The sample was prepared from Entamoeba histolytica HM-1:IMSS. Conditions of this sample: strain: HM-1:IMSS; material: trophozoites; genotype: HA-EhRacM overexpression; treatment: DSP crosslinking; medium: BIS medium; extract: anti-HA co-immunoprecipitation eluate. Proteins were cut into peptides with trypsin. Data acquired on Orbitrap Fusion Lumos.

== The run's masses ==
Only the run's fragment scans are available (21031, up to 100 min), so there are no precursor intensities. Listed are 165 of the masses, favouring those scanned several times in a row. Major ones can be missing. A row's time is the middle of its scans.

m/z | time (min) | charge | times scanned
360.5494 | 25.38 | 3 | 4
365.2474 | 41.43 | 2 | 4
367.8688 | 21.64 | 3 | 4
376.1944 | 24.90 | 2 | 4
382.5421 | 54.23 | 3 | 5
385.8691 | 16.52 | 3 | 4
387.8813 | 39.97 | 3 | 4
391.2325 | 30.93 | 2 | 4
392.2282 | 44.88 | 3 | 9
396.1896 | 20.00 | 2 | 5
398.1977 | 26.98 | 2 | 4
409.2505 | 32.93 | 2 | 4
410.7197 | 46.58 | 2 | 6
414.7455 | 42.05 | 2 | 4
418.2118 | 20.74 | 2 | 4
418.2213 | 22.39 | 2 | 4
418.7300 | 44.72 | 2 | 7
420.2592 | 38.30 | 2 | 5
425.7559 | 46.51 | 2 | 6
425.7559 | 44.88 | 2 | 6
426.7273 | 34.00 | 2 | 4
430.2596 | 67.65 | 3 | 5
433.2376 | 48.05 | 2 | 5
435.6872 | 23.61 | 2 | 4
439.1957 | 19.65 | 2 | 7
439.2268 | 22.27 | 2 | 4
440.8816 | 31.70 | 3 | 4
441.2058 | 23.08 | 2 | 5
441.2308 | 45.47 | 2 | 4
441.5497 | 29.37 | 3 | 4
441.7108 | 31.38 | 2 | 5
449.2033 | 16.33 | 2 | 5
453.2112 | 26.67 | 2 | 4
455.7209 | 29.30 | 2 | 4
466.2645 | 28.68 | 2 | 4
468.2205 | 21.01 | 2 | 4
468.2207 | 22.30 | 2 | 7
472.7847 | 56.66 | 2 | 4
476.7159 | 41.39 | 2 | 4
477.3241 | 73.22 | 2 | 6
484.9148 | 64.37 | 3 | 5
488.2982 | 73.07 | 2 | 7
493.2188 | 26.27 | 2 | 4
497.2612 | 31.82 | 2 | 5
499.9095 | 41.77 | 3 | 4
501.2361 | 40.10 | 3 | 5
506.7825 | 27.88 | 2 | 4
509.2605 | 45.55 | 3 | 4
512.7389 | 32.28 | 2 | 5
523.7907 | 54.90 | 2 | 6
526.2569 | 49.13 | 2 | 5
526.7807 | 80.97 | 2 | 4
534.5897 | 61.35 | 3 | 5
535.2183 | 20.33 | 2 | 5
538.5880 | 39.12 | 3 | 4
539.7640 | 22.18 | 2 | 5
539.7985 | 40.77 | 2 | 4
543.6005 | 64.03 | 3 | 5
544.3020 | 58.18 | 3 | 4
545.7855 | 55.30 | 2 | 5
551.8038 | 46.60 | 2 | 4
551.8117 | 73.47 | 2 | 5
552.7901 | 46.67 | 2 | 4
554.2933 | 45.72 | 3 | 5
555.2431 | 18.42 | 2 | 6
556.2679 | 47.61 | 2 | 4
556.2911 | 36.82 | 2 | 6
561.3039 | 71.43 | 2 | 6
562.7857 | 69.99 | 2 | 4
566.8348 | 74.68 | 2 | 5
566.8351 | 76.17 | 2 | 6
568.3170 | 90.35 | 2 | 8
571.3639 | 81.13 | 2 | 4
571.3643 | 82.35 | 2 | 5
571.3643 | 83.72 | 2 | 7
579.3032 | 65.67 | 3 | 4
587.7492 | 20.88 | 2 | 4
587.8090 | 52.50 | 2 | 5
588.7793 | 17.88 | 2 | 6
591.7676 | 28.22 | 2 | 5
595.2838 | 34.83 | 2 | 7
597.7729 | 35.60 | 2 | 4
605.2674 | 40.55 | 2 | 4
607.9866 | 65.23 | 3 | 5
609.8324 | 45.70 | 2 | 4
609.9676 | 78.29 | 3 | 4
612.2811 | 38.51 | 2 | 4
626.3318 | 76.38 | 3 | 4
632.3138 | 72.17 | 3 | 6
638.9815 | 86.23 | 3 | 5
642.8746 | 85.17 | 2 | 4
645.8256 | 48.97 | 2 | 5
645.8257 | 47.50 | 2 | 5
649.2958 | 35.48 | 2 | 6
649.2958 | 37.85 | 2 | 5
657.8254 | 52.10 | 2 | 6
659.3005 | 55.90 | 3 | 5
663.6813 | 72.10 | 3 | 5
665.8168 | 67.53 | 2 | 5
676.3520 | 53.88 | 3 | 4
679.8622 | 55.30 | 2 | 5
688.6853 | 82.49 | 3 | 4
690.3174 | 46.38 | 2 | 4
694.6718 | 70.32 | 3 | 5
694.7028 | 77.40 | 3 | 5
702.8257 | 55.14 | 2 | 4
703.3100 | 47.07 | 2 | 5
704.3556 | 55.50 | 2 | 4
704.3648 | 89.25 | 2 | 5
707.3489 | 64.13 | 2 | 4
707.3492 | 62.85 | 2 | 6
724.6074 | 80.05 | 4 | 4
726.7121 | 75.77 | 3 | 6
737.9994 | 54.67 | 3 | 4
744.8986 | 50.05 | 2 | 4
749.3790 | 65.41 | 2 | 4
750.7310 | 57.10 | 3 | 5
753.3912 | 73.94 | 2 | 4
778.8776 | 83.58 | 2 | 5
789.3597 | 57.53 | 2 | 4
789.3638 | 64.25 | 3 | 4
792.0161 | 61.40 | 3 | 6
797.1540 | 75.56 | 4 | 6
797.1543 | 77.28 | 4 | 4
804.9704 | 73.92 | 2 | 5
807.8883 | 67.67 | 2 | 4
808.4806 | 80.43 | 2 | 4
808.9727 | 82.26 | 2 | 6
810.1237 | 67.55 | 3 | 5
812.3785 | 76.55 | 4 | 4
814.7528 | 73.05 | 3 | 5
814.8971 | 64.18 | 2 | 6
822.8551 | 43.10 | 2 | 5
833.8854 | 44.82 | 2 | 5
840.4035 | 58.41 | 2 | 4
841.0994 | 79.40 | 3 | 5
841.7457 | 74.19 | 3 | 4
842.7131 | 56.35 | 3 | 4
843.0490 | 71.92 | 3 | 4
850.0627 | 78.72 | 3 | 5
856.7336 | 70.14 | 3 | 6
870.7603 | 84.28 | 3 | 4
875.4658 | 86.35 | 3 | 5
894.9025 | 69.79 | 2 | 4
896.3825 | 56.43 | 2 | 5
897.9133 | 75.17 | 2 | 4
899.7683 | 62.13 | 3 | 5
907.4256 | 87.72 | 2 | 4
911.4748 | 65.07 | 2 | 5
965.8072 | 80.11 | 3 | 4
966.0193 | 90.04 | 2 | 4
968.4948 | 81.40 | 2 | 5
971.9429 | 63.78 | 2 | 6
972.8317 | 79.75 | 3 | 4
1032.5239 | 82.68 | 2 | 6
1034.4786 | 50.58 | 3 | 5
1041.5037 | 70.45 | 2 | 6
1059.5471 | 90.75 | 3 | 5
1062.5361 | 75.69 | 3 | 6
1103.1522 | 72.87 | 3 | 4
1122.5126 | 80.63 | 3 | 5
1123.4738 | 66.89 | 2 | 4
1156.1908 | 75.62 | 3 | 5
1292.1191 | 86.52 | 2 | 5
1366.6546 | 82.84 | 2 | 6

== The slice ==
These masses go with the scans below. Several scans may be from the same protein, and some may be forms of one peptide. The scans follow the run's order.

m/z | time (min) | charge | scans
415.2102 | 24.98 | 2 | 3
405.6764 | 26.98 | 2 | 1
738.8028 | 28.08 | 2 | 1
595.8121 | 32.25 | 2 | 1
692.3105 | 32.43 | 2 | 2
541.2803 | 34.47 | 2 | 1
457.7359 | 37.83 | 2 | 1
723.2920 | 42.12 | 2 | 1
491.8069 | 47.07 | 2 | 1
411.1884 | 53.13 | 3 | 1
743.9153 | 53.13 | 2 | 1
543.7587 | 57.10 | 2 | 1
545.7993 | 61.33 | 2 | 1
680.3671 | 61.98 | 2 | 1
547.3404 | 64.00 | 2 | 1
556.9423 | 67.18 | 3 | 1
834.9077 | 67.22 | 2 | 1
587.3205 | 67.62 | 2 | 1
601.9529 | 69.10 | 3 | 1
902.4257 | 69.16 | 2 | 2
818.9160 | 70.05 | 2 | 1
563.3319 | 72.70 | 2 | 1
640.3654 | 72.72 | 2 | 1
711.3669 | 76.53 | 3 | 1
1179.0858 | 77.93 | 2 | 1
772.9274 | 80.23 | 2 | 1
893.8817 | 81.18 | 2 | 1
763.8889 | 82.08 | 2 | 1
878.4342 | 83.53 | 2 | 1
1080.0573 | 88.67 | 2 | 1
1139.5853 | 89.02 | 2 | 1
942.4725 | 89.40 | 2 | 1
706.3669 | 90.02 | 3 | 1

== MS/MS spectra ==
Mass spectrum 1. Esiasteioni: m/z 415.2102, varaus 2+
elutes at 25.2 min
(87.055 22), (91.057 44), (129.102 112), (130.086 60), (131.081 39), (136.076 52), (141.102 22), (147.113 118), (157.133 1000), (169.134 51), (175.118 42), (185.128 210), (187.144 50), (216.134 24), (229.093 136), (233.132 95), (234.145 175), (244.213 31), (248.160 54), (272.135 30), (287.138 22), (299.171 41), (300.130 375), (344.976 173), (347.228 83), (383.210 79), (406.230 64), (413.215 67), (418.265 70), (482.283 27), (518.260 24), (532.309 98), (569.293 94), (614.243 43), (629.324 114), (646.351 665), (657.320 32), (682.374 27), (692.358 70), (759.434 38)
Sequence: M[+15.9949]LYSATK 90%
Annotation:
147.113  y_1
248.160  y_2
406.230  y_4
569.293  y_5
682.374  y_6
129.102  y_1-H2O
130.086  y_1-NH3
518.260  b_5-CH4SO
233.132  a_2
383.210  parent-CH4SO^2+
136.076  Y immonium

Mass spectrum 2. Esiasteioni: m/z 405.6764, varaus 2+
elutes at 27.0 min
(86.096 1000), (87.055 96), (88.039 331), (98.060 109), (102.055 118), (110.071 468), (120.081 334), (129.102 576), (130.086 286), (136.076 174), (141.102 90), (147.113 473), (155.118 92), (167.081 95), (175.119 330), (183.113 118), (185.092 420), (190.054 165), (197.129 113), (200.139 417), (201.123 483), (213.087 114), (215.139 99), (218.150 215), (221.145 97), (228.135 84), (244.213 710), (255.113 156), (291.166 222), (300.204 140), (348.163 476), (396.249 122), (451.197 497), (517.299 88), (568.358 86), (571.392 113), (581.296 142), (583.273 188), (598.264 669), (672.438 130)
Sequence: DPFC[+57.0215]GSK 99%
Annotation:
147.113  y_1
291.166  y_3
451.197  y_4
598.264  y_5
348.163  y_6^2+
213.087  b_2
129.102  y_1-H2O
130.086  y_1-NH3
88.039  a_1
185.092  a_2
120.081  F immonium

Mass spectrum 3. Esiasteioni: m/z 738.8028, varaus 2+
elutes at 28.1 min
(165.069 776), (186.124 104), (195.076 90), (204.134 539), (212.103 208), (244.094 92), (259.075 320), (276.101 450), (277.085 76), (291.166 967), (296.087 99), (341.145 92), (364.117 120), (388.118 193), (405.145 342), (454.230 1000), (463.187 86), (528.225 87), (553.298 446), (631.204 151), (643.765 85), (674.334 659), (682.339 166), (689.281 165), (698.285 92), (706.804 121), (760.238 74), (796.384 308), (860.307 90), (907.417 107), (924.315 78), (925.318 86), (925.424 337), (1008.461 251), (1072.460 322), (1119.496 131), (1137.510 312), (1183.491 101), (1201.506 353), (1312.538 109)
Sequence: M[+15.9949]QEM[+15.9949]ENEVYSGK 99%
Annotation:
204.134  y_2
291.166  y_3
454.230  y_4
553.298  y_5
682.339  y_6
796.384  y_7
925.424  y_8
1072.460  y_9
1201.506  y_10
276.101  b_2
405.145  b_3
924.315  b_7
186.124  y_2-H2O
907.417  y_8-H2O
1008.461  y_9-CH4SO
528.225  y_9-NH3^2+
1137.510  y_10-CH4SO
1183.491  y_10-H2O
1312.538  y_11-NH3
212.103  b_2-CH4SO
259.075  b_2-NH3
341.145  b_3-CH4SO
388.118  b_3-NH3
860.307  b_7-CH4SO
706.804  parent-CH4SO^2+
244.094  int(EN)
277.085  int(EM[+15.9949])
925.318  b_7 iso1

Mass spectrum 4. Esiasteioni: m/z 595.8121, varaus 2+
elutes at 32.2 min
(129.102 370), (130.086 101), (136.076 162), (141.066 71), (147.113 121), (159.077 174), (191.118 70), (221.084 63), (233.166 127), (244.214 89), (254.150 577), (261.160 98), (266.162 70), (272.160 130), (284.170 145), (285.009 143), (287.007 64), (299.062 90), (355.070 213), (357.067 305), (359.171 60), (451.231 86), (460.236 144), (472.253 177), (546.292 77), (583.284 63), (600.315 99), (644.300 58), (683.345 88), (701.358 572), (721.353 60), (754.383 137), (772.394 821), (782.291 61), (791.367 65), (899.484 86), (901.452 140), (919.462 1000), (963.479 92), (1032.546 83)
Sequence: GTIFATQSTHK 99%
Annotation:
147.113  y_1
284.170  y_2
472.253  y_4
600.315  y_5
701.358  y_6
772.394  y_7
919.462  y_8
460.236  y_8^2+
1032.546  y_9
159.077  b_2
272.160  b_3
129.102  y_1-H2O
130.086  y_1-NH3
266.162  y_2-H2O
583.284  y_5-NH3
683.345  y_6-H2O
754.383  y_7-H2O
901.452  y_8-H2O
451.231  y_8-H2O^2+
141.066  b_2-H2O
254.150  b_3-H2O
233.166  int(IF-CO)
261.160  int(IF)

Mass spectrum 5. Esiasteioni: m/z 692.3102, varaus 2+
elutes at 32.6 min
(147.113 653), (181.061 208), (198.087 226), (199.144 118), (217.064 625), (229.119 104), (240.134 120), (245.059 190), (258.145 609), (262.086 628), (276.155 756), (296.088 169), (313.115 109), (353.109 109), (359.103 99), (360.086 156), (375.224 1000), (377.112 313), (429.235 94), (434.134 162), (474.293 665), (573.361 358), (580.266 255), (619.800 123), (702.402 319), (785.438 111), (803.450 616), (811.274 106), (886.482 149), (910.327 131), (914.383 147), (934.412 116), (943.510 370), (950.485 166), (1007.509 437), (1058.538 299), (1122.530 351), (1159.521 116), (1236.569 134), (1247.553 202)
Sequence: M[+15.9949]NDGM[+15.9949]TEVVVEK 99%
Annotation:
147.113  y_1
276.155  y_2
375.224  y_3
474.293  y_4
573.361  y_5
702.402  y_6
803.450  y_7
950.485  y_8
1007.509  y_9
1122.530  y_10
1236.569  y_11
262.086  b_2
377.112  b_3
434.134  b_4
910.327  b_8
258.145  y_2-H2O
785.438  y_7-H2O
886.482  y_8-CH4SO
943.510  y_9-CH4SO
1058.538  y_10-CH4SO
198.087  b_2-CH4SO
245.059  b_2-NH3
313.115  b_3-CH4SO
359.103  b_3-H2O
360.086  b_3-NH3
199.144  int(VV)
229.119  int(EV)
429.235  int(TEVV)

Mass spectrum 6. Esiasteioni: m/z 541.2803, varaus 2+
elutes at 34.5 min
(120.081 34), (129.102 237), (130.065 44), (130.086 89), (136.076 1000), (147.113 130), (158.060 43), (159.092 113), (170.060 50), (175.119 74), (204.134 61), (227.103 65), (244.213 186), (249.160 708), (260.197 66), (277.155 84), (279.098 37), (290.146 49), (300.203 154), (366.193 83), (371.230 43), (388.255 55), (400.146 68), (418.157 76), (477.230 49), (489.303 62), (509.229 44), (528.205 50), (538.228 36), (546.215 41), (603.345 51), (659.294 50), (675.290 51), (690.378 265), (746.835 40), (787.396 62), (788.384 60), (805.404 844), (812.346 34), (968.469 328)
Sequence: LYDSNTQLK 99%
Annotation:
147.113  y_1
260.197  y_2
388.255  y_3
489.303  y_4
603.345  y_5
690.378  y_6
805.404  y_7
968.469  y_8
277.155  b_2
129.102  y_1-H2O
130.086  y_1-NH3
371.230  y_3-NH3
787.396  y_7-H2O
788.384  y_7-NH3
249.160  a_2
279.098  int(YD)
418.157  int(DSNT)
136.076  Y immonium

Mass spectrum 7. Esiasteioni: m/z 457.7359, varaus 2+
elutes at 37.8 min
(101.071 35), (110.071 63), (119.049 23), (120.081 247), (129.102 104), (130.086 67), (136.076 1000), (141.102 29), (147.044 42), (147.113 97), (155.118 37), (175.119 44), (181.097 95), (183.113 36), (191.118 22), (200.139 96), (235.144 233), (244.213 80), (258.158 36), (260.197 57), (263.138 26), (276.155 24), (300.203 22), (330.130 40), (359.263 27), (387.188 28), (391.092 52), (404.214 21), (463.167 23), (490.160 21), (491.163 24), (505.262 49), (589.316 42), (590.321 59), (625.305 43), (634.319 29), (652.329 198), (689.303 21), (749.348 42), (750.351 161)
Sequence: YVFTQEK 99%
Annotation:
147.113  y_1
276.155  y_2
404.214  y_3
505.262  y_4
652.329  y_5
263.138  b_2
129.102  y_1-H2O
130.086  y_1-NH3
387.188  y_3-NH3
634.319  y_5-H2O
750.351  b_6-H2O
235.144  a_2
101.071  Q immonium
120.081  F immonium
136.076  Y immonium

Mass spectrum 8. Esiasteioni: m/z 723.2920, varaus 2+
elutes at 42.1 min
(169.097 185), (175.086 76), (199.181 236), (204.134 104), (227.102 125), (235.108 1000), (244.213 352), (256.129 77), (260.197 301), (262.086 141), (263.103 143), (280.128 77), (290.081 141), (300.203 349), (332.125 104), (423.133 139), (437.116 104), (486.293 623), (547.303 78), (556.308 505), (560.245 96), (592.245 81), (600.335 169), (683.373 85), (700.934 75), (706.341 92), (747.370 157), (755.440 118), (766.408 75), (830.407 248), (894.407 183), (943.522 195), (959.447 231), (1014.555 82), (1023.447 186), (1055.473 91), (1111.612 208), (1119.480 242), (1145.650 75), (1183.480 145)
Sequence: DFC[+57.0215]EM[+15.9949]M[+15.9949]NPEIK 99%
Annotation:
260.197  y_2
486.293  y_4
600.335  y_5
747.370  y_6
894.407  y_7
1023.447  y_8
1183.480  y_9
592.245  y_9^2+
263.103  b_2
423.133  b_3
683.373  y_6-CH4SO
830.407  y_7-CH4SO
959.447  y_8-CH4SO
1119.480  y_9-CH4SO
560.245  y_9-CH4SO^2+
235.108  a_2
227.102  int(PE)
262.086  int(M[+15.9949]N)
290.081  int(C[+57.0215]E)
437.116  int(C[+57.0215]EM[+15.9949])

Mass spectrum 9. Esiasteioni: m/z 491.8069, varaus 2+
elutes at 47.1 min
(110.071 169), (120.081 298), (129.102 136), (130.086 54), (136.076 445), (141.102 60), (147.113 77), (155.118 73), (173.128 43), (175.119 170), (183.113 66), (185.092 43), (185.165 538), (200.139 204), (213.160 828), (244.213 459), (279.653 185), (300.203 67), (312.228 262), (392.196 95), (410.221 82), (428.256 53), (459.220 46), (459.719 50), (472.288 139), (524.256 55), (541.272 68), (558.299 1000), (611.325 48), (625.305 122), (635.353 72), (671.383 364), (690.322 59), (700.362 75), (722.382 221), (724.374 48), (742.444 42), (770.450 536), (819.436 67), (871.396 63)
Sequence: VLVLPASQR 99%
Annotation:
175.119  y_1
558.299  y_5
279.653  y_5^2+
671.383  y_6
770.450  y_7
213.160  b_2
312.228  b_3
541.272  y_5-NH3
185.165  a_2

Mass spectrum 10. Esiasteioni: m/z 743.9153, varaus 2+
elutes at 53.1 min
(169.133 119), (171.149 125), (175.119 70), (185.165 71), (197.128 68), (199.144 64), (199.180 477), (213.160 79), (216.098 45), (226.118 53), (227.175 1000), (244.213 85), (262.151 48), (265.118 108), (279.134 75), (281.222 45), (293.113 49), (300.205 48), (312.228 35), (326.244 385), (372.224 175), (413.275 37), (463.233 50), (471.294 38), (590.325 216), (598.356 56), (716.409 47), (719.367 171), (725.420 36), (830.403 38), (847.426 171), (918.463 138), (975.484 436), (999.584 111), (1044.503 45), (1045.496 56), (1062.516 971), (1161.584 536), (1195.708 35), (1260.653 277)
Sequence: ILVVSGAQEGSALSR 99%
Annotation:
175.119  y_1
262.151  y_2
590.325  y_6
719.367  y_7
847.426  y_8
918.463  y_9
975.484  y_10
1062.516  y_11
1161.584  y_12
1260.653  y_13
227.175  b_2
326.244  b_3
830.403  y_8-NH3
1044.503  y_11-H2O
1045.496  y_11-NH3
199.180  a_2
171.149  int(VV-CO)
185.165  int(LV-CO)
199.144  int(VV)
213.160  int(LV)
216.098  int(SGA)
312.228  int(LVV)

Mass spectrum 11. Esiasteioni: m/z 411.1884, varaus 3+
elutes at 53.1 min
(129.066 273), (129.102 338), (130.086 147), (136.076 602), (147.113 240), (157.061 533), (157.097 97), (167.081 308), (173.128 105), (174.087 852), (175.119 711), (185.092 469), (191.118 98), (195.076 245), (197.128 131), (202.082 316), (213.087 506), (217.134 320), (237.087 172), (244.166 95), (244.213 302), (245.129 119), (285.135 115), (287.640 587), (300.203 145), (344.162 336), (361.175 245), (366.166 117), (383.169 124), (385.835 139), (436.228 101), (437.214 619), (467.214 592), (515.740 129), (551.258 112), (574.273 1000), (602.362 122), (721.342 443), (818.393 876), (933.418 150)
Sequence: NSPDPFHFDR 99%
Annotation:
175.119  y_1
437.214  y_3
574.273  y_4
287.640  y_4^2+
721.342  y_5
361.175  y_5^2+
818.393  y_6
933.418  y_7
467.214  y_7^2+
515.740  y_8^2+
344.162  y_8^3+
202.082  b_2
174.087  a_2
157.097  int(SP-CO)
167.081  int(SP-H2O)
185.092  int(SP)
213.087  int(PD)
217.134  int(PF-CO)
245.129  int(PF)
285.135  int(FH)

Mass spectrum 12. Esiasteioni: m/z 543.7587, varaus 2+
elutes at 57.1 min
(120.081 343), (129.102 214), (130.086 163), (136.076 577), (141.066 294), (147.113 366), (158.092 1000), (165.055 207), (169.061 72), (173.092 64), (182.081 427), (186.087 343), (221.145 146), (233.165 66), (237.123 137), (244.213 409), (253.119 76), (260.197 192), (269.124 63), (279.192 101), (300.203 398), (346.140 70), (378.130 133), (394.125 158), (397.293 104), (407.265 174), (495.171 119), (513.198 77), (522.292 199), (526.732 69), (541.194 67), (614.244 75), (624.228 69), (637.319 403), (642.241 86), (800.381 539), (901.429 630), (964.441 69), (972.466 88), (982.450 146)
Sequence: NATYDDFLK 99%
Annotation:
147.113  y_1
260.197  y_2
407.265  y_3
522.292  y_4
637.319  y_5
800.381  y_6
901.429  y_7
972.466  y_8
186.087  b_2
129.102  y_1-H2O
130.086  y_1-NH3
169.061  b_2-NH3
269.124  b_3-H2O
158.092  a_2
173.092  int(AT)
378.130  int(DDF)
394.125  int(YDD)
495.171  int(TYDD)
541.194  int(YDDF)
120.081  F immonium
136.076  Y immonium

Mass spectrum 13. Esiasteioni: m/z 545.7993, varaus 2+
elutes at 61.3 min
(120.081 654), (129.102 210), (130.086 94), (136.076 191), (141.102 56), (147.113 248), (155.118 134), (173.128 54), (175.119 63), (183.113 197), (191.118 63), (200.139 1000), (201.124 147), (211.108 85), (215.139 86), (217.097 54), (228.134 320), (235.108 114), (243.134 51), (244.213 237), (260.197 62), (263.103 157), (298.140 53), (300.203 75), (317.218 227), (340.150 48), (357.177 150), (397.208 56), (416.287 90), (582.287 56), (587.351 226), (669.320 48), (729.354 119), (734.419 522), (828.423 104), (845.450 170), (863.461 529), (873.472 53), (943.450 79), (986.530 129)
Sequence: NLEFGNVGLK 99%
Annotation:
147.113  y_1
260.197  y_2
317.218  y_3
416.287  y_4
587.351  y_6
734.419  y_7
863.461  y_8
228.134  b_2
357.177  b_3
129.102  y_1-H2O
130.086  y_1-NH3
845.450  y_8-H2O
211.108  b_2-NH3
340.150  b_3-NH3
200.139  a_2
215.139  int(LE-CO)
243.134  int(LE)
120.081  F immonium

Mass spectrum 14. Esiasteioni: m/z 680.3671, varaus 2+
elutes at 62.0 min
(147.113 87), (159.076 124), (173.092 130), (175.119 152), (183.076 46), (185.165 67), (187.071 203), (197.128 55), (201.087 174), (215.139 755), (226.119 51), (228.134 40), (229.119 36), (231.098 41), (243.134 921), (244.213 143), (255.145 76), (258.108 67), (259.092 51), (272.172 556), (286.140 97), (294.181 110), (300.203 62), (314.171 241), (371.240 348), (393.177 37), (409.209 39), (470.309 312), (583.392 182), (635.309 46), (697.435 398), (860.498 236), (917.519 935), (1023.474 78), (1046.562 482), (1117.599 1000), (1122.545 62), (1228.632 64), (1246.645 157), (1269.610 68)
Sequence: LEAEGYNLVVPR 99%
Annotation:
175.119  y_1
272.172  y_2
371.240  y_3
470.309  y_4
583.392  y_5
697.435  y_6
860.498  y_7
917.519  y_8
1046.562  y_9
1117.599  y_10
1246.645  y_11
243.134  b_2
314.171  b_3
255.145  y_2-NH3
1228.632  y_11-H2O
215.139  a_2
173.092  int(EA-CO)
183.076  int(EA-H2O)
197.128  int(VP)
201.087  int(EA)
228.134  int(NL)
258.108  int(AEG)
Looks chimeric with: DAVIEGSVFVNNKEEDFK (3+), giving y_1 147.113, b_2 187.071, b_3 286.140, y_2 294.181, y_3 409.209, y_8 1023.474, y_9 1122.545, y_10 1269.610

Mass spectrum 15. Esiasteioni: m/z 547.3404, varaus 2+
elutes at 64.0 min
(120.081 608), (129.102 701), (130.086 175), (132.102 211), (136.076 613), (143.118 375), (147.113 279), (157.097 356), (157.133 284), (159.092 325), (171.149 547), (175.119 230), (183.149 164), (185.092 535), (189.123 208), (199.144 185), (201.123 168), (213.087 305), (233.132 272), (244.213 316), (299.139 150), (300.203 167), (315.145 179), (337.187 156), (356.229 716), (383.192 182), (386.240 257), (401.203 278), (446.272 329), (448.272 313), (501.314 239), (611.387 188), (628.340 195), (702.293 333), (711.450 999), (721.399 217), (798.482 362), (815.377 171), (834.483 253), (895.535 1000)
Sequence: VVPSPLNVIR 99%
Annotation:
175.119  y_1
501.314  y_4
711.450  y_6
356.229  y_6^2+
798.482  y_7
895.535  y_8
448.272  y_8^2+
199.144  b_2
171.149  a_2

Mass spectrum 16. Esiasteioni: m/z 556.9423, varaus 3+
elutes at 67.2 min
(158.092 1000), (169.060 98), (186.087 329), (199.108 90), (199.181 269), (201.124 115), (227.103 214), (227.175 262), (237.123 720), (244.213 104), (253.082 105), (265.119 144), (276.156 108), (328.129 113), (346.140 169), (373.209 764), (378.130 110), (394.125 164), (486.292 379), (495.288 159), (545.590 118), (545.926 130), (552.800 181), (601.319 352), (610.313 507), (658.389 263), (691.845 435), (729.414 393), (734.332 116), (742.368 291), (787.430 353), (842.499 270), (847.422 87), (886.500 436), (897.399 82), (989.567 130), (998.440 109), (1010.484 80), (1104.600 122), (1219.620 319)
Relative to scan 12, this peptide measures about 582.30 Da heavier. Shared peaks include scan 12's b_2. Shifted by that mass: that scan's y_1 to 729.414 (y_6 here), y_2 to 842.499 (y_7 here), y_3 to 989.567 (y_8 here), y_4 to 1104.600 (y_9 here), y_5 to 1219.620 (y_10 here).
Sequence: NATYDDFLKDLPEK 99%
Annotation:
276.156  y_2
373.209  y_3
486.292  y_4
601.319  y_5
729.414  y_6
842.499  y_7
989.567  y_8
495.288  y_8^2+
1104.600  y_9
552.800  y_9^2+
1219.620  y_10
610.313  y_10^2+
691.845  y_11^2+
742.368  y_12^2+
186.087  b_2
169.060  b_2-NH3
158.092  a_2
199.108  int(PE-CO)
227.103  int(PE)
237.123  int(TY-CO)
265.119  int(TY)
378.130  int(DDF)
394.125  int(YDD)

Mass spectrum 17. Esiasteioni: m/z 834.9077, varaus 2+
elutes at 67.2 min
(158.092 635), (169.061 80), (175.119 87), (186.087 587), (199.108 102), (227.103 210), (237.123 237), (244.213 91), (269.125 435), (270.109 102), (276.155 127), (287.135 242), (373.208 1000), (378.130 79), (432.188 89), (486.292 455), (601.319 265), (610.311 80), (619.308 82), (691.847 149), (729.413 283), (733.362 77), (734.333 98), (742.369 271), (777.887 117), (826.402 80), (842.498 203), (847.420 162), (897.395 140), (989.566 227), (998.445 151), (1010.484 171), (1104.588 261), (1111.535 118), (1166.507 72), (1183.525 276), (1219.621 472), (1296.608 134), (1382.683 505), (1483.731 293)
Same neutral mass as scan 16, in a different charge state and at about the same time. The peaks in common include scan 16's y_6, y_7, y_8, y_9, y_10, y_10^2+, y_11^2+ and y_12^2+.
Sequence: NATYDDFLKDLPEK 99%
Annotation:
276.155  y_2
373.208  y_3
486.292  y_4
601.319  y_5
729.413  y_6
842.498  y_7
989.566  y_8
1104.588  y_9
1219.621  y_10
610.311  y_10^2+
1382.683  y_11
691.847  y_11^2+
1483.731  y_12
742.369  y_12^2+
777.887  y_13^2+
186.087  b_2
287.135  b_3
1183.525  b_10
1296.608  b_11
733.362  y_12-H2O^2+
169.061  b_2-NH3
269.125  b_3-H2O
270.109  b_3-NH3
432.188  b_4-H2O
1166.507  b_10-NH3
158.092  a_2
826.402  parent-NH3^2+
199.108  int(PE-CO)
227.103  int(PE)
378.130  int(DDF)

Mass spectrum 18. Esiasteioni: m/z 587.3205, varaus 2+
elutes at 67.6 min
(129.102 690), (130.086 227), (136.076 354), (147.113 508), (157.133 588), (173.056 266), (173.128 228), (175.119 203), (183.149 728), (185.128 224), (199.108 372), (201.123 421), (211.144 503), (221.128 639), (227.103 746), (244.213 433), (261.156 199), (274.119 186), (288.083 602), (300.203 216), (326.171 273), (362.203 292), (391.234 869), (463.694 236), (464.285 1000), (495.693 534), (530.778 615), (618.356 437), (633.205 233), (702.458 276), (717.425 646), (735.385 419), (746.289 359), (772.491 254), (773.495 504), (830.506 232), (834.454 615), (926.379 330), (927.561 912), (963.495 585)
Sequence: LPEVAC[+57.0215]IPFK 99%
Annotation:
147.113  y_1
391.234  y_3
735.385  y_6
834.454  y_7
963.495  y_8
530.778  y_9^2+
211.144  b_2
129.102  y_1-H2O
130.086  y_1-NH3
183.149  a_2
326.171  int(PEV)

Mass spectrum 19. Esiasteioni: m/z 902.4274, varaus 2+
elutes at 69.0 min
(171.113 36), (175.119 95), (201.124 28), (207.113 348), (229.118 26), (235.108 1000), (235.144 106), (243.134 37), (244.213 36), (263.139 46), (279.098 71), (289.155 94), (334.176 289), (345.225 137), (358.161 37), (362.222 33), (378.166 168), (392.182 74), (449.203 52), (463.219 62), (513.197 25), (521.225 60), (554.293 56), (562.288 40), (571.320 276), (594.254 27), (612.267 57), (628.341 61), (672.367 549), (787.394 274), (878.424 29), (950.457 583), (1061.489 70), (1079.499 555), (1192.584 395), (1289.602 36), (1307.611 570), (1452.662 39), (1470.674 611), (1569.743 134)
Sequence: YAVYDLEYDTPEGLR 99%
Annotation:
175.119  y_1
345.225  y_3
571.320  y_5
672.367  y_6
787.394  y_7
950.457  y_8
1079.499  y_9
1192.584  y_10
1307.611  y_11
1470.674  y_12
1569.743  y_13
235.108  b_2
334.176  b_3
612.267  b_5
554.293  y_5-NH3
1061.489  y_9-H2O
1289.602  y_11-H2O
1452.662  y_12-H2O
594.254  b_5-H2O
207.113  a_2
171.113  int(AV)
201.124  int(DL-CO)
229.118  int(DL)
235.144  int(VY-CO)
243.134  int(LE)
263.139  int(VY)
279.098  int(YD)
358.161  int(DLE)
378.166  int(VYD)
392.182  int(YDL)
449.203  int(AVYD)
521.225  int(YDLE)

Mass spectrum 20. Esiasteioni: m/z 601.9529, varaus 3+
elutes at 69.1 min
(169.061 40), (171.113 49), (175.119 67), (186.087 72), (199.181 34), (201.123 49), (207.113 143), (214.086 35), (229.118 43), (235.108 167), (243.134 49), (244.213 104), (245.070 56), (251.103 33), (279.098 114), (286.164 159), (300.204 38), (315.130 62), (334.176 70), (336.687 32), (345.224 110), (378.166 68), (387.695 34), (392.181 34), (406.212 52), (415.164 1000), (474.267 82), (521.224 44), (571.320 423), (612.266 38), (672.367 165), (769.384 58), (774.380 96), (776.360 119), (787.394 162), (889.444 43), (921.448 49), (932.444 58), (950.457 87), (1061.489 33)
Same neutral mass as scan 19, in a different charge state and at about the same time. The peaks in common include scan 19's b_3, b_5, y_1, y_3, y_5, y_6, y_7 and y_8.
Sequence: YAVYDLEYDTPEGLR 99%
Annotation:
175.119  y_1
345.224  y_3
474.267  y_4
571.320  y_5
286.164  y_5^2+
672.367  y_6
336.687  y_6^2+
787.394  y_7
950.457  y_8
235.108  b_2
334.176  b_3
612.266  b_5
769.384  y_7-H2O
932.444  y_8-H2O
1061.489  y_9-H2O
207.113  a_2
171.113  int(AV)
201.123  int(DL-CO)
229.118  int(DL)
243.134  int(LE)
251.103  int(YD-CO)
279.098  int(YD)
378.166  int(VYD)
392.181  int(YDL)
521.224  int(YDLE)

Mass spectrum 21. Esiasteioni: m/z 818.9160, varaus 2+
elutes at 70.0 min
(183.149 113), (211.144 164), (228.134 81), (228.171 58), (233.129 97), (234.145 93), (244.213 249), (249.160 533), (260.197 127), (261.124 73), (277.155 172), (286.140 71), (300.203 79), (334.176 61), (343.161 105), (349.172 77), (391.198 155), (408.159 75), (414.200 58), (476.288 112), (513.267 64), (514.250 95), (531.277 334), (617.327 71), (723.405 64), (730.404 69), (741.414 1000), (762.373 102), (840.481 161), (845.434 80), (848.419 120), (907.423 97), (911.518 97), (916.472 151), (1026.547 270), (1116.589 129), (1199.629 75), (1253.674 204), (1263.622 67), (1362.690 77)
Sequence: LPYM[+15.9949]SLADIQNDIK 99%
Annotation:
260.197  y_2
617.327  y_5
730.404  y_6
845.434  y_7
916.472  y_8
1116.589  y_10
1263.622  y_11
762.373  y_13^2+
211.144  b_2
907.423  b_8
1199.629  y_11-CH4SO
1362.690  y_12-CH4SO
183.149  a_2

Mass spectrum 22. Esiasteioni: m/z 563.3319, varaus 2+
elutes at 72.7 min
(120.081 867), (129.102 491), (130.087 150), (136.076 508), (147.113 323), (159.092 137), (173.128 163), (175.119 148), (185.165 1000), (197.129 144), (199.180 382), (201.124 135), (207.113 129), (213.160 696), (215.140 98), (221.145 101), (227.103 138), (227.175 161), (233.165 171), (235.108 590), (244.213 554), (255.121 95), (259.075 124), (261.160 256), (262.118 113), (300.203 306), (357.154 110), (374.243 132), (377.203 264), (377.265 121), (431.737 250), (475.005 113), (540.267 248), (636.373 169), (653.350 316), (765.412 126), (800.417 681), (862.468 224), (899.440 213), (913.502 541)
Sequence: VLIFLYTEK 99%
Annotation:
147.113  y_1
377.203  y_3
540.267  y_4
653.350  y_5
800.417  y_6
913.502  y_7
213.160  b_2
129.102  y_1-H2O
130.087  y_1-NH3
185.165  a_2
199.180  int(LI-CO)
227.175  int(LI)
233.165  int(IF-CO)
261.160  int(IF)
374.243  int(LIF)
120.081  F immonium
136.076  Y immonium

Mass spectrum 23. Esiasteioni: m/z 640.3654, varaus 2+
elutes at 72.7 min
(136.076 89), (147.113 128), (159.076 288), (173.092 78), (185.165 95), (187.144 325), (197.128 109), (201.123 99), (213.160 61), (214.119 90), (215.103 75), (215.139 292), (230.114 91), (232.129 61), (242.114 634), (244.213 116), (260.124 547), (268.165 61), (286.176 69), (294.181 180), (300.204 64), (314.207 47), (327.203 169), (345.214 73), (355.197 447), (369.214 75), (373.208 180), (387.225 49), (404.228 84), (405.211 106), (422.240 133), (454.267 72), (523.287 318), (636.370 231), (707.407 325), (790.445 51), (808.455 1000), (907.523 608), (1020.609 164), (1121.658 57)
Sequence: SATLVTALTQFK 99%
Annotation:
147.113  y_1
294.181  y_2
422.240  y_3
523.287  y_4
636.370  y_5
707.407  y_6
808.455  y_7
907.523  y_8
454.267  y_8^2+
1020.609  y_9
1121.658  y_10
159.076  b_2
260.124  b_3
373.208  b_4
404.228  y_3-H2O
405.211  y_3-NH3
790.445  y_7-H2O
242.114  b_3-H2O
355.197  b_4-H2O
232.129  a_3
345.214  a_4
173.092  int(AT)
185.165  int(LV-CO)
187.144  int(TL-CO)
197.128  int(TL-H2O)
201.123  int(VT)
213.160  int(LV)
215.139  int(TL)
230.114  int(TQ)
268.165  int(ATL-H2O)
286.176  int(ATL)
314.207  int(TLV)
387.225  int(TALT)

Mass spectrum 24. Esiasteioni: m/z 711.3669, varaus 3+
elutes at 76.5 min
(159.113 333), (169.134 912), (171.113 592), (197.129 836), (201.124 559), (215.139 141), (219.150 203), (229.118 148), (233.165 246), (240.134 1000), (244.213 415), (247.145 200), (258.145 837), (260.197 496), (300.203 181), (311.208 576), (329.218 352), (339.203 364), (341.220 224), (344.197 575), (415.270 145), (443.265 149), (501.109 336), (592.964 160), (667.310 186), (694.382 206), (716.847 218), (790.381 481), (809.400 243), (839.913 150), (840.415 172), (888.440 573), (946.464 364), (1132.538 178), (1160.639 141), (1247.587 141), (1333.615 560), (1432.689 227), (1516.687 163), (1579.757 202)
Sequence: LGSVPVFVSNWHDAYAELK 99%
Annotation:
260.197  y_2
694.382  y_6
809.400  y_7
946.464  y_8
1132.538  y_9
1333.615  y_11
667.310  y_11^2+
1432.689  y_12
716.847  y_12^2+
1579.757  y_13
790.381  y_13^2+
839.913  y_14^2+
888.440  y_15^2+
171.113  b_2
258.145  b_3
240.134  b_3-H2O
339.203  b_4-H2O
169.134  int(VP-CO)
197.129  int(VP)
219.150  int(VF-CO)
247.145  int(VF)
344.197  int(PVF)
443.265  int(VPVF)
840.415  y_14^2+ iso1

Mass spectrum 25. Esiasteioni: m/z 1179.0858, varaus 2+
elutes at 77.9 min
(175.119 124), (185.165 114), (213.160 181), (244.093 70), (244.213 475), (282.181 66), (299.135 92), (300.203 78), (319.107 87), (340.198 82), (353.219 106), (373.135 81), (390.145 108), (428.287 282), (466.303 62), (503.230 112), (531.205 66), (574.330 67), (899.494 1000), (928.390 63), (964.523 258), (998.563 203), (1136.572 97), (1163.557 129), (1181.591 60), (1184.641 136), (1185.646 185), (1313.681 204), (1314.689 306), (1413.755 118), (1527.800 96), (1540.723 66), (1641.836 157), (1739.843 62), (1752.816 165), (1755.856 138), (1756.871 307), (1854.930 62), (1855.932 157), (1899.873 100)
Sequence: ASC[+57.0215]ALVDNNVEWVPVEQLTGR 99%
Annotation:
175.119  y_1
574.330  y_5
899.494  y_8
998.563  y_9
1184.641  y_10
1313.681  y_11
1755.856  y_15
1854.930  y_16
319.107  b_3
390.145  b_4
503.230  b_5
928.390  b_9-NH3
1185.646  y_10 iso1
1314.689  y_11 iso1

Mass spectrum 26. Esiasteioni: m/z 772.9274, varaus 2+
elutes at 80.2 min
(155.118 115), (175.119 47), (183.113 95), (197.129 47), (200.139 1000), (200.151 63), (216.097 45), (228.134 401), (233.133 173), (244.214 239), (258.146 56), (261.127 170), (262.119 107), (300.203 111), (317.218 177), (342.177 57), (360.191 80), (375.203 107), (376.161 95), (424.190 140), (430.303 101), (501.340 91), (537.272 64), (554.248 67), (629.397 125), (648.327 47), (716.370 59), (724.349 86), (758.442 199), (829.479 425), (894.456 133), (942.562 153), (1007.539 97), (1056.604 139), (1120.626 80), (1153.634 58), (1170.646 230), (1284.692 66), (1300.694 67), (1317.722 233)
Sequence: NIFNNLAEQAIGIK 99%
Annotation:
317.218  y_3
430.303  y_4
501.340  y_5
629.397  y_6
758.442  y_7
829.479  y_8
942.562  y_9
1056.604  y_10
1170.646  y_11
1317.722  y_12
228.134  b_2
375.203  b_3
716.370  b_6
1300.694  y_12-NH3
200.139  a_2
262.119  int(FN)
342.177  int(NNL)
376.161  int(FNN)

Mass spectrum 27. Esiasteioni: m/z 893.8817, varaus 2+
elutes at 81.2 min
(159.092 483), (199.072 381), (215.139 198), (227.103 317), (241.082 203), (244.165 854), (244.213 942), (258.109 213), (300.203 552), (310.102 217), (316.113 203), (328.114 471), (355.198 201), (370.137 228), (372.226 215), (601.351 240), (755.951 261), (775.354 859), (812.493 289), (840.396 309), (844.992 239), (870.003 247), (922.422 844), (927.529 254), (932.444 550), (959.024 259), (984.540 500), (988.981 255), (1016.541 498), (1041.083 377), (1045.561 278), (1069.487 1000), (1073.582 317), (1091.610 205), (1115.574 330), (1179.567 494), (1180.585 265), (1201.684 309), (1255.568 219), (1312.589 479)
Sequence: ESEEGWFFGC[+57.0215]WQPK 99%
Annotation:
244.165  y_2
372.226  y_3
775.354  y_6
922.422  y_7
1069.487  y_8
1255.568  y_9
1312.589  y_10
355.198  y_3-NH3
199.072  b_2-H2O
328.114  b_3-H2O
316.113  int(EEG)
159.092  W immonium

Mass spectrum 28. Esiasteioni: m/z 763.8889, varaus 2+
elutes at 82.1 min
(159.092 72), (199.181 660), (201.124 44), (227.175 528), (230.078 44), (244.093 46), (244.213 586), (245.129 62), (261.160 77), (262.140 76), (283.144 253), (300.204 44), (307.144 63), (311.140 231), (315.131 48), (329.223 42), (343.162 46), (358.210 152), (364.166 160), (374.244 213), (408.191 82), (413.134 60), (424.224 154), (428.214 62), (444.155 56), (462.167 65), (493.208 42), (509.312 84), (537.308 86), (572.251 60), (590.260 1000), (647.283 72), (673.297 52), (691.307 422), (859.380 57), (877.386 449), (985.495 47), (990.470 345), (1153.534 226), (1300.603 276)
Sequence: IIFYLWTPEGC[+57.0215]K 99%
Annotation:
307.144  y_2
364.166  y_3
493.208  y_4
590.260  y_5
691.307  y_6
877.386  y_7
990.470  y_8
1153.534  y_9
1300.603  y_10
227.175  b_2
374.244  b_3
537.308  b_4
572.251  y_5-H2O
673.297  y_6-H2O
859.380  y_7-H2O
199.181  a_2
509.312  a_4
261.160  int(IF)
283.144  int(FY-CO)
311.140  int(FY)
424.224  int(IFY)
444.155  int(PEGC[+57.0215])
159.092  W immonium

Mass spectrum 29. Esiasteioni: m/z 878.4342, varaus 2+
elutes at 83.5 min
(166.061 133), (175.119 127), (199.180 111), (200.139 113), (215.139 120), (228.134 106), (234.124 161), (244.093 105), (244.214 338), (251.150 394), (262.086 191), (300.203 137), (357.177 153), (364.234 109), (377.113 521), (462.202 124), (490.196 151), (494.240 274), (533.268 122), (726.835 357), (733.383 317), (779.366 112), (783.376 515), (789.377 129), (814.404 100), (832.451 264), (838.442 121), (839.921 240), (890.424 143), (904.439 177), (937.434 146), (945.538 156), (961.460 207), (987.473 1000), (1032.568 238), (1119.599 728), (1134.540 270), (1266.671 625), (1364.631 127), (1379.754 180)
Sequence: M[+15.9949]NDLFSSLVSLETQR 99%
Annotation:
175.119  y_1
533.268  y_4
733.383  y_6
832.451  y_7
945.538  y_8
1032.568  y_9
1119.599  y_10
1266.671  y_11
1379.754  y_12
262.086  b_2
377.113  b_3
490.196  b_4
462.202  a_4
Looks chimeric with: IHIENNSEKEEELIENLLTEFPTEQQQEK (4+), giving b_2 251.150, b_3 364.234, y_6 789.377, y_7 890.424, b_8 937.434, y_8 987.473, y_9 1134.540, y_11 1364.631

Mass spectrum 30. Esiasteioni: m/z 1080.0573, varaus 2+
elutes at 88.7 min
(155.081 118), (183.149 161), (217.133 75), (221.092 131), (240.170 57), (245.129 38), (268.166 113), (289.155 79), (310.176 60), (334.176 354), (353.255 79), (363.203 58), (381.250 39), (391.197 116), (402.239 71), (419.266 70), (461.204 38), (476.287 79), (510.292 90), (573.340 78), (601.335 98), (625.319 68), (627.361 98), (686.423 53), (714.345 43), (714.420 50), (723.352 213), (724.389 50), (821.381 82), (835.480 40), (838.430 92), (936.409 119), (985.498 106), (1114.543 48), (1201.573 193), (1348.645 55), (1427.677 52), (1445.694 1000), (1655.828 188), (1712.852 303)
Sequence: YGIIGPIPFSEFNVDSLYK 99%
Annotation:
310.176  y_2
510.292  y_4
625.319  y_5
724.389  y_6
838.430  y_7
985.498  y_8
1114.543  y_9
1201.573  y_10
1348.645  y_11
1445.694  y_12
723.352  y_12^2+
1655.828  y_14
1712.852  y_15
221.092  b_2
334.176  b_3
601.335  b_6
714.420  b_7
1427.677  y_12-H2O
714.345  y_12-H2O^2+
573.340  a_6
686.423  a_7
155.081  int(GP)
217.133  int(PF-CO)
245.129  int(PF)
268.166  int(IGP)
381.250  int(IIGP)
461.204  int(PFSE)

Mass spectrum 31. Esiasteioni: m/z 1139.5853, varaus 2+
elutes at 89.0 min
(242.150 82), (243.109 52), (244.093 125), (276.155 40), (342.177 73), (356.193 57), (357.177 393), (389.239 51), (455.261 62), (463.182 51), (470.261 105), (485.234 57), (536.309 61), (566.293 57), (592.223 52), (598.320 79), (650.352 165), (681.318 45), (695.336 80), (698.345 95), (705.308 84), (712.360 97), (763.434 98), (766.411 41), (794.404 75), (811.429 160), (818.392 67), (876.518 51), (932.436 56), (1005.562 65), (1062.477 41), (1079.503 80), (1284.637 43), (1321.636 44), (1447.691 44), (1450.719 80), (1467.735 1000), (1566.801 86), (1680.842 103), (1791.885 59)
Sequence: IDQLQNVPSYDELLNFLEK 99%
Annotation:
276.155  y_2
389.239  y_3
536.309  y_4
650.352  y_5
763.434  y_6
876.518  y_7
1005.562  y_8
1467.735  y_12
1566.801  y_13
1680.842  y_14
357.177  b_3
470.261  b_4
598.320  b_5
712.360  b_6
811.429  b_7
1450.719  y_12-NH3
1791.885  y_15-NH3
695.336  b_6-NH3
794.404  b_7-NH3
242.150  int(QL)
243.109  int(QN)
244.093  int(DQ)
342.177  int(QNV)
356.193  int(LQN)
455.261  int(LQNV)
463.182  int(PSYD)
485.234  int(DQLQ)
592.223  int(PSYDE)
705.308  int(PSYDEL)

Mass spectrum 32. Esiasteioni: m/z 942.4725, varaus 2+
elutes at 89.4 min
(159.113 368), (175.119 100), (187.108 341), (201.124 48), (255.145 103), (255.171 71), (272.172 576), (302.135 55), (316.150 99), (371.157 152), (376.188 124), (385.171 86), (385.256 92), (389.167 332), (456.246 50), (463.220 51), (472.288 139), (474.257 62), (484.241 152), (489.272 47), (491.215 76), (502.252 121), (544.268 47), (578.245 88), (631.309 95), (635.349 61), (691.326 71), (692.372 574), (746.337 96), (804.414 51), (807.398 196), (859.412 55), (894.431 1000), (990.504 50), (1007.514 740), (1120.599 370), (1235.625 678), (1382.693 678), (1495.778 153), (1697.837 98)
Sequence: SVSDLFDLLSDGYSIPR 99%
Annotation:
175.119  y_1
272.172  y_2
385.256  y_3
472.288  y_4
635.349  y_5
692.372  y_6
807.398  y_7
894.431  y_8
1007.514  y_9
1120.599  y_10
1235.625  y_11
1382.693  y_12
1495.778  y_13
1697.837  y_15
187.108  b_2
389.167  b_4
502.252  b_5
990.504  b_9
255.145  y_2-NH3
371.157  b_4-H2O
484.241  b_5-H2O
631.309  b_6-H2O
746.337  b_7-H2O
859.412  b_8-H2O
159.113  a_2
474.257  a_5
201.124  int(LS)
302.135  int(VSD)
316.150  int(SDL)
376.188  int(DLF)
463.220  int(SDLF)
489.272  int(LFDL)
491.215  int(DLFD)

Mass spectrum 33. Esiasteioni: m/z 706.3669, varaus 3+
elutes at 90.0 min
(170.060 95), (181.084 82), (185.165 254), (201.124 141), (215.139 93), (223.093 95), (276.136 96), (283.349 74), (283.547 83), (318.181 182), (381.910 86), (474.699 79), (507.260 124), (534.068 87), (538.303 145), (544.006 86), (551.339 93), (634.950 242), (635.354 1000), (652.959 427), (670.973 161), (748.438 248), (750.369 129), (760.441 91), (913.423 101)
Sequence: IVASSYEYVEDILPPFFK 90%
Annotation:
538.303  y_4
635.354  y_5
318.181  y_5^2+
748.438  y_6
750.369  b_7
913.423  b_8
185.165  a_2

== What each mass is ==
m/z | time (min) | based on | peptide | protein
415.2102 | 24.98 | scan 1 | M[+15.9949]LYSATK | ACTO
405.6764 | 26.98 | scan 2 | DPFC[+57.0215]GSK | Orn/Arg/Lys decarboxylase, putative (C4LXC0)
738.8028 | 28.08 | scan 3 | M[+15.9949]QEM[+15.9949]ENEVYSGK | Orn/Arg/Lys decarboxylase, putative (C4LXC0)
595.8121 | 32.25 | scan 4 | GTIFATQSTHK | Orn/Arg/Lys decarboxylase, putative (C4LXC0)
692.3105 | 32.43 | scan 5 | M[+15.9949]NDGM[+15.9949]TEVVVEK | ACTO
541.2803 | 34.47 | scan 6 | LYDSNTQLK | Orn/Arg/Lys decarboxylase, putative (C4LXC0)
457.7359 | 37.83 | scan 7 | YVFTQEK | Orn/Arg/Lys decarboxylase, putative (C4LXC0)
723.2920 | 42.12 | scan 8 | DFC[+57.0215]EM[+15.9949]M[+15.9949]NPEIK | Orn/Arg/Lys decarboxylase, putative (C4LXC0)
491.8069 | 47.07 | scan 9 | VLVLPASQR | Orn/Arg/Lys decarboxylase, putative (C4LXC0)
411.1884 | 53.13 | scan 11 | NSPDPFHFDR | Orn/Arg/Lys decarboxylase, putative (C4LXC0)
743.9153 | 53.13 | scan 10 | ILVVSGAQEGSALSR | Orn/Arg/Lys decarboxylase, putative (C4LXC0)
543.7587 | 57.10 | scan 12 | NATYDDFLK | ACTO
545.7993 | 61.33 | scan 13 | NLEFGNVGLK | Orn/Arg/Lys decarboxylase, putative (C4LXC0)
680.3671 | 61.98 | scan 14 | LEAEGYNLVVPR | Orn/Arg/Lys decarboxylase, putative (C4LXC0)
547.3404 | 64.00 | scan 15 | VVPSPLNVIR | Orn/Arg/Lys decarboxylase, putative (C4LXC0)
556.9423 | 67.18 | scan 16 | NATYDDFLKDLPEK | ACTO
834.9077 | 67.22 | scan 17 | NATYDDFLKDLPEK | ACTO
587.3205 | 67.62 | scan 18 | LPEVAC[+57.0215]IPFK | Orn/Arg/Lys decarboxylase, putative (C4LXC0)
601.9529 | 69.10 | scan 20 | YAVYDLEYDTPEGLR | ACTO
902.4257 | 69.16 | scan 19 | YAVYDLEYDTPEGLR | ACTO
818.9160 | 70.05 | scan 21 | LPYM[+15.9949]SLADIQNDIK | Orn/Arg/Lys decarboxylase, putative (C4LXC0)
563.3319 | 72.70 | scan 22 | VLIFLYTEK | Orn/Arg/Lys decarboxylase, putative (C4LXC0)
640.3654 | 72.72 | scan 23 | SATLVTALTQFK | Orn/Arg/Lys decarboxylase, putative (C4LXC0)
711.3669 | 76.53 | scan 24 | LGSVPVFVSNWHDAYAELK | Orn/Arg/Lys decarboxylase, putative (C4LXC0)
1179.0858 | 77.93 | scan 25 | ASC[+57.0215]ALVDNNVEWVPVEQLTGR | Orn/Arg/Lys decarboxylase, putative (C4LXC0)
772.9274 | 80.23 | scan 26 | NIFNNLAEQAIGIK | Vacuolar protein sorting 35, putative (C4LWG4)
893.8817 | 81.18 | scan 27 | ESEEGWFFGC[+57.0215]WQPK | Orn/Arg/Lys decarboxylase, putative (C4LXC0)
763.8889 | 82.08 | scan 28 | IIFYLWTPEGC[+57.0215]K | ACTO
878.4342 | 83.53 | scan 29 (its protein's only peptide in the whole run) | M[+15.9949]NDLFSSLVSLETQR | CCDC22 N-terminal domain-containing protein (C4M478) (rests on one peptide)
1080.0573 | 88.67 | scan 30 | YGIIGPIPFSEFNVDSLYK | Orn/Arg/Lys decarboxylase, putative (C4LXC0)
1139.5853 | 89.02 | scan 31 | IDQLQNVPSYDELLNFLEK | Orn/Arg/Lys decarboxylase, putative (C4LXC0)
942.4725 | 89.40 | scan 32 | SVSDLFDLLSDGYSIPR | Vacuolar protein sorting 35, putative (C4LWG4)
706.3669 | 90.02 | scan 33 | IVASSYEYVEDILPPFFK | Orn/Arg/Lys decarboxylase, putative (C4LXC0)

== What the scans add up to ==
- Scans 1, 5, 12, 16, 17, 19, 20 and 28: 6 peptides of Actophorin (ACTO, C4LVG4). These scans cover residues 30-41, 46-59, 63-77, 80-91 and 96-102 of its 138 residues.
- Scans 2, 3, 4, 6, 7, 8, 9, 10, 11, 13, 14, 15, 18, 21, 22, 23, 24, 25, 27, 30, 31 and 33: 22 peptides of Orn/Arg/Lys decarboxylase, putative (EHI_098380, C4LXC0). These scans cover residues 8-22, 34-52, 91-106, 112-123, 130-148, 153-162, 171-179, 211-228, 363-381, 386-399, 492-502, 517-526, 585-598, 691-702, 704-740 and 742-784 of its 925 residues.
- Scans 26 and 32: 2 peptides of Vacuolar protein sorting 35, putative (EHI_096520, C4LWG4). These scans cover residues 31-47 and 438-451 of its 697 residues.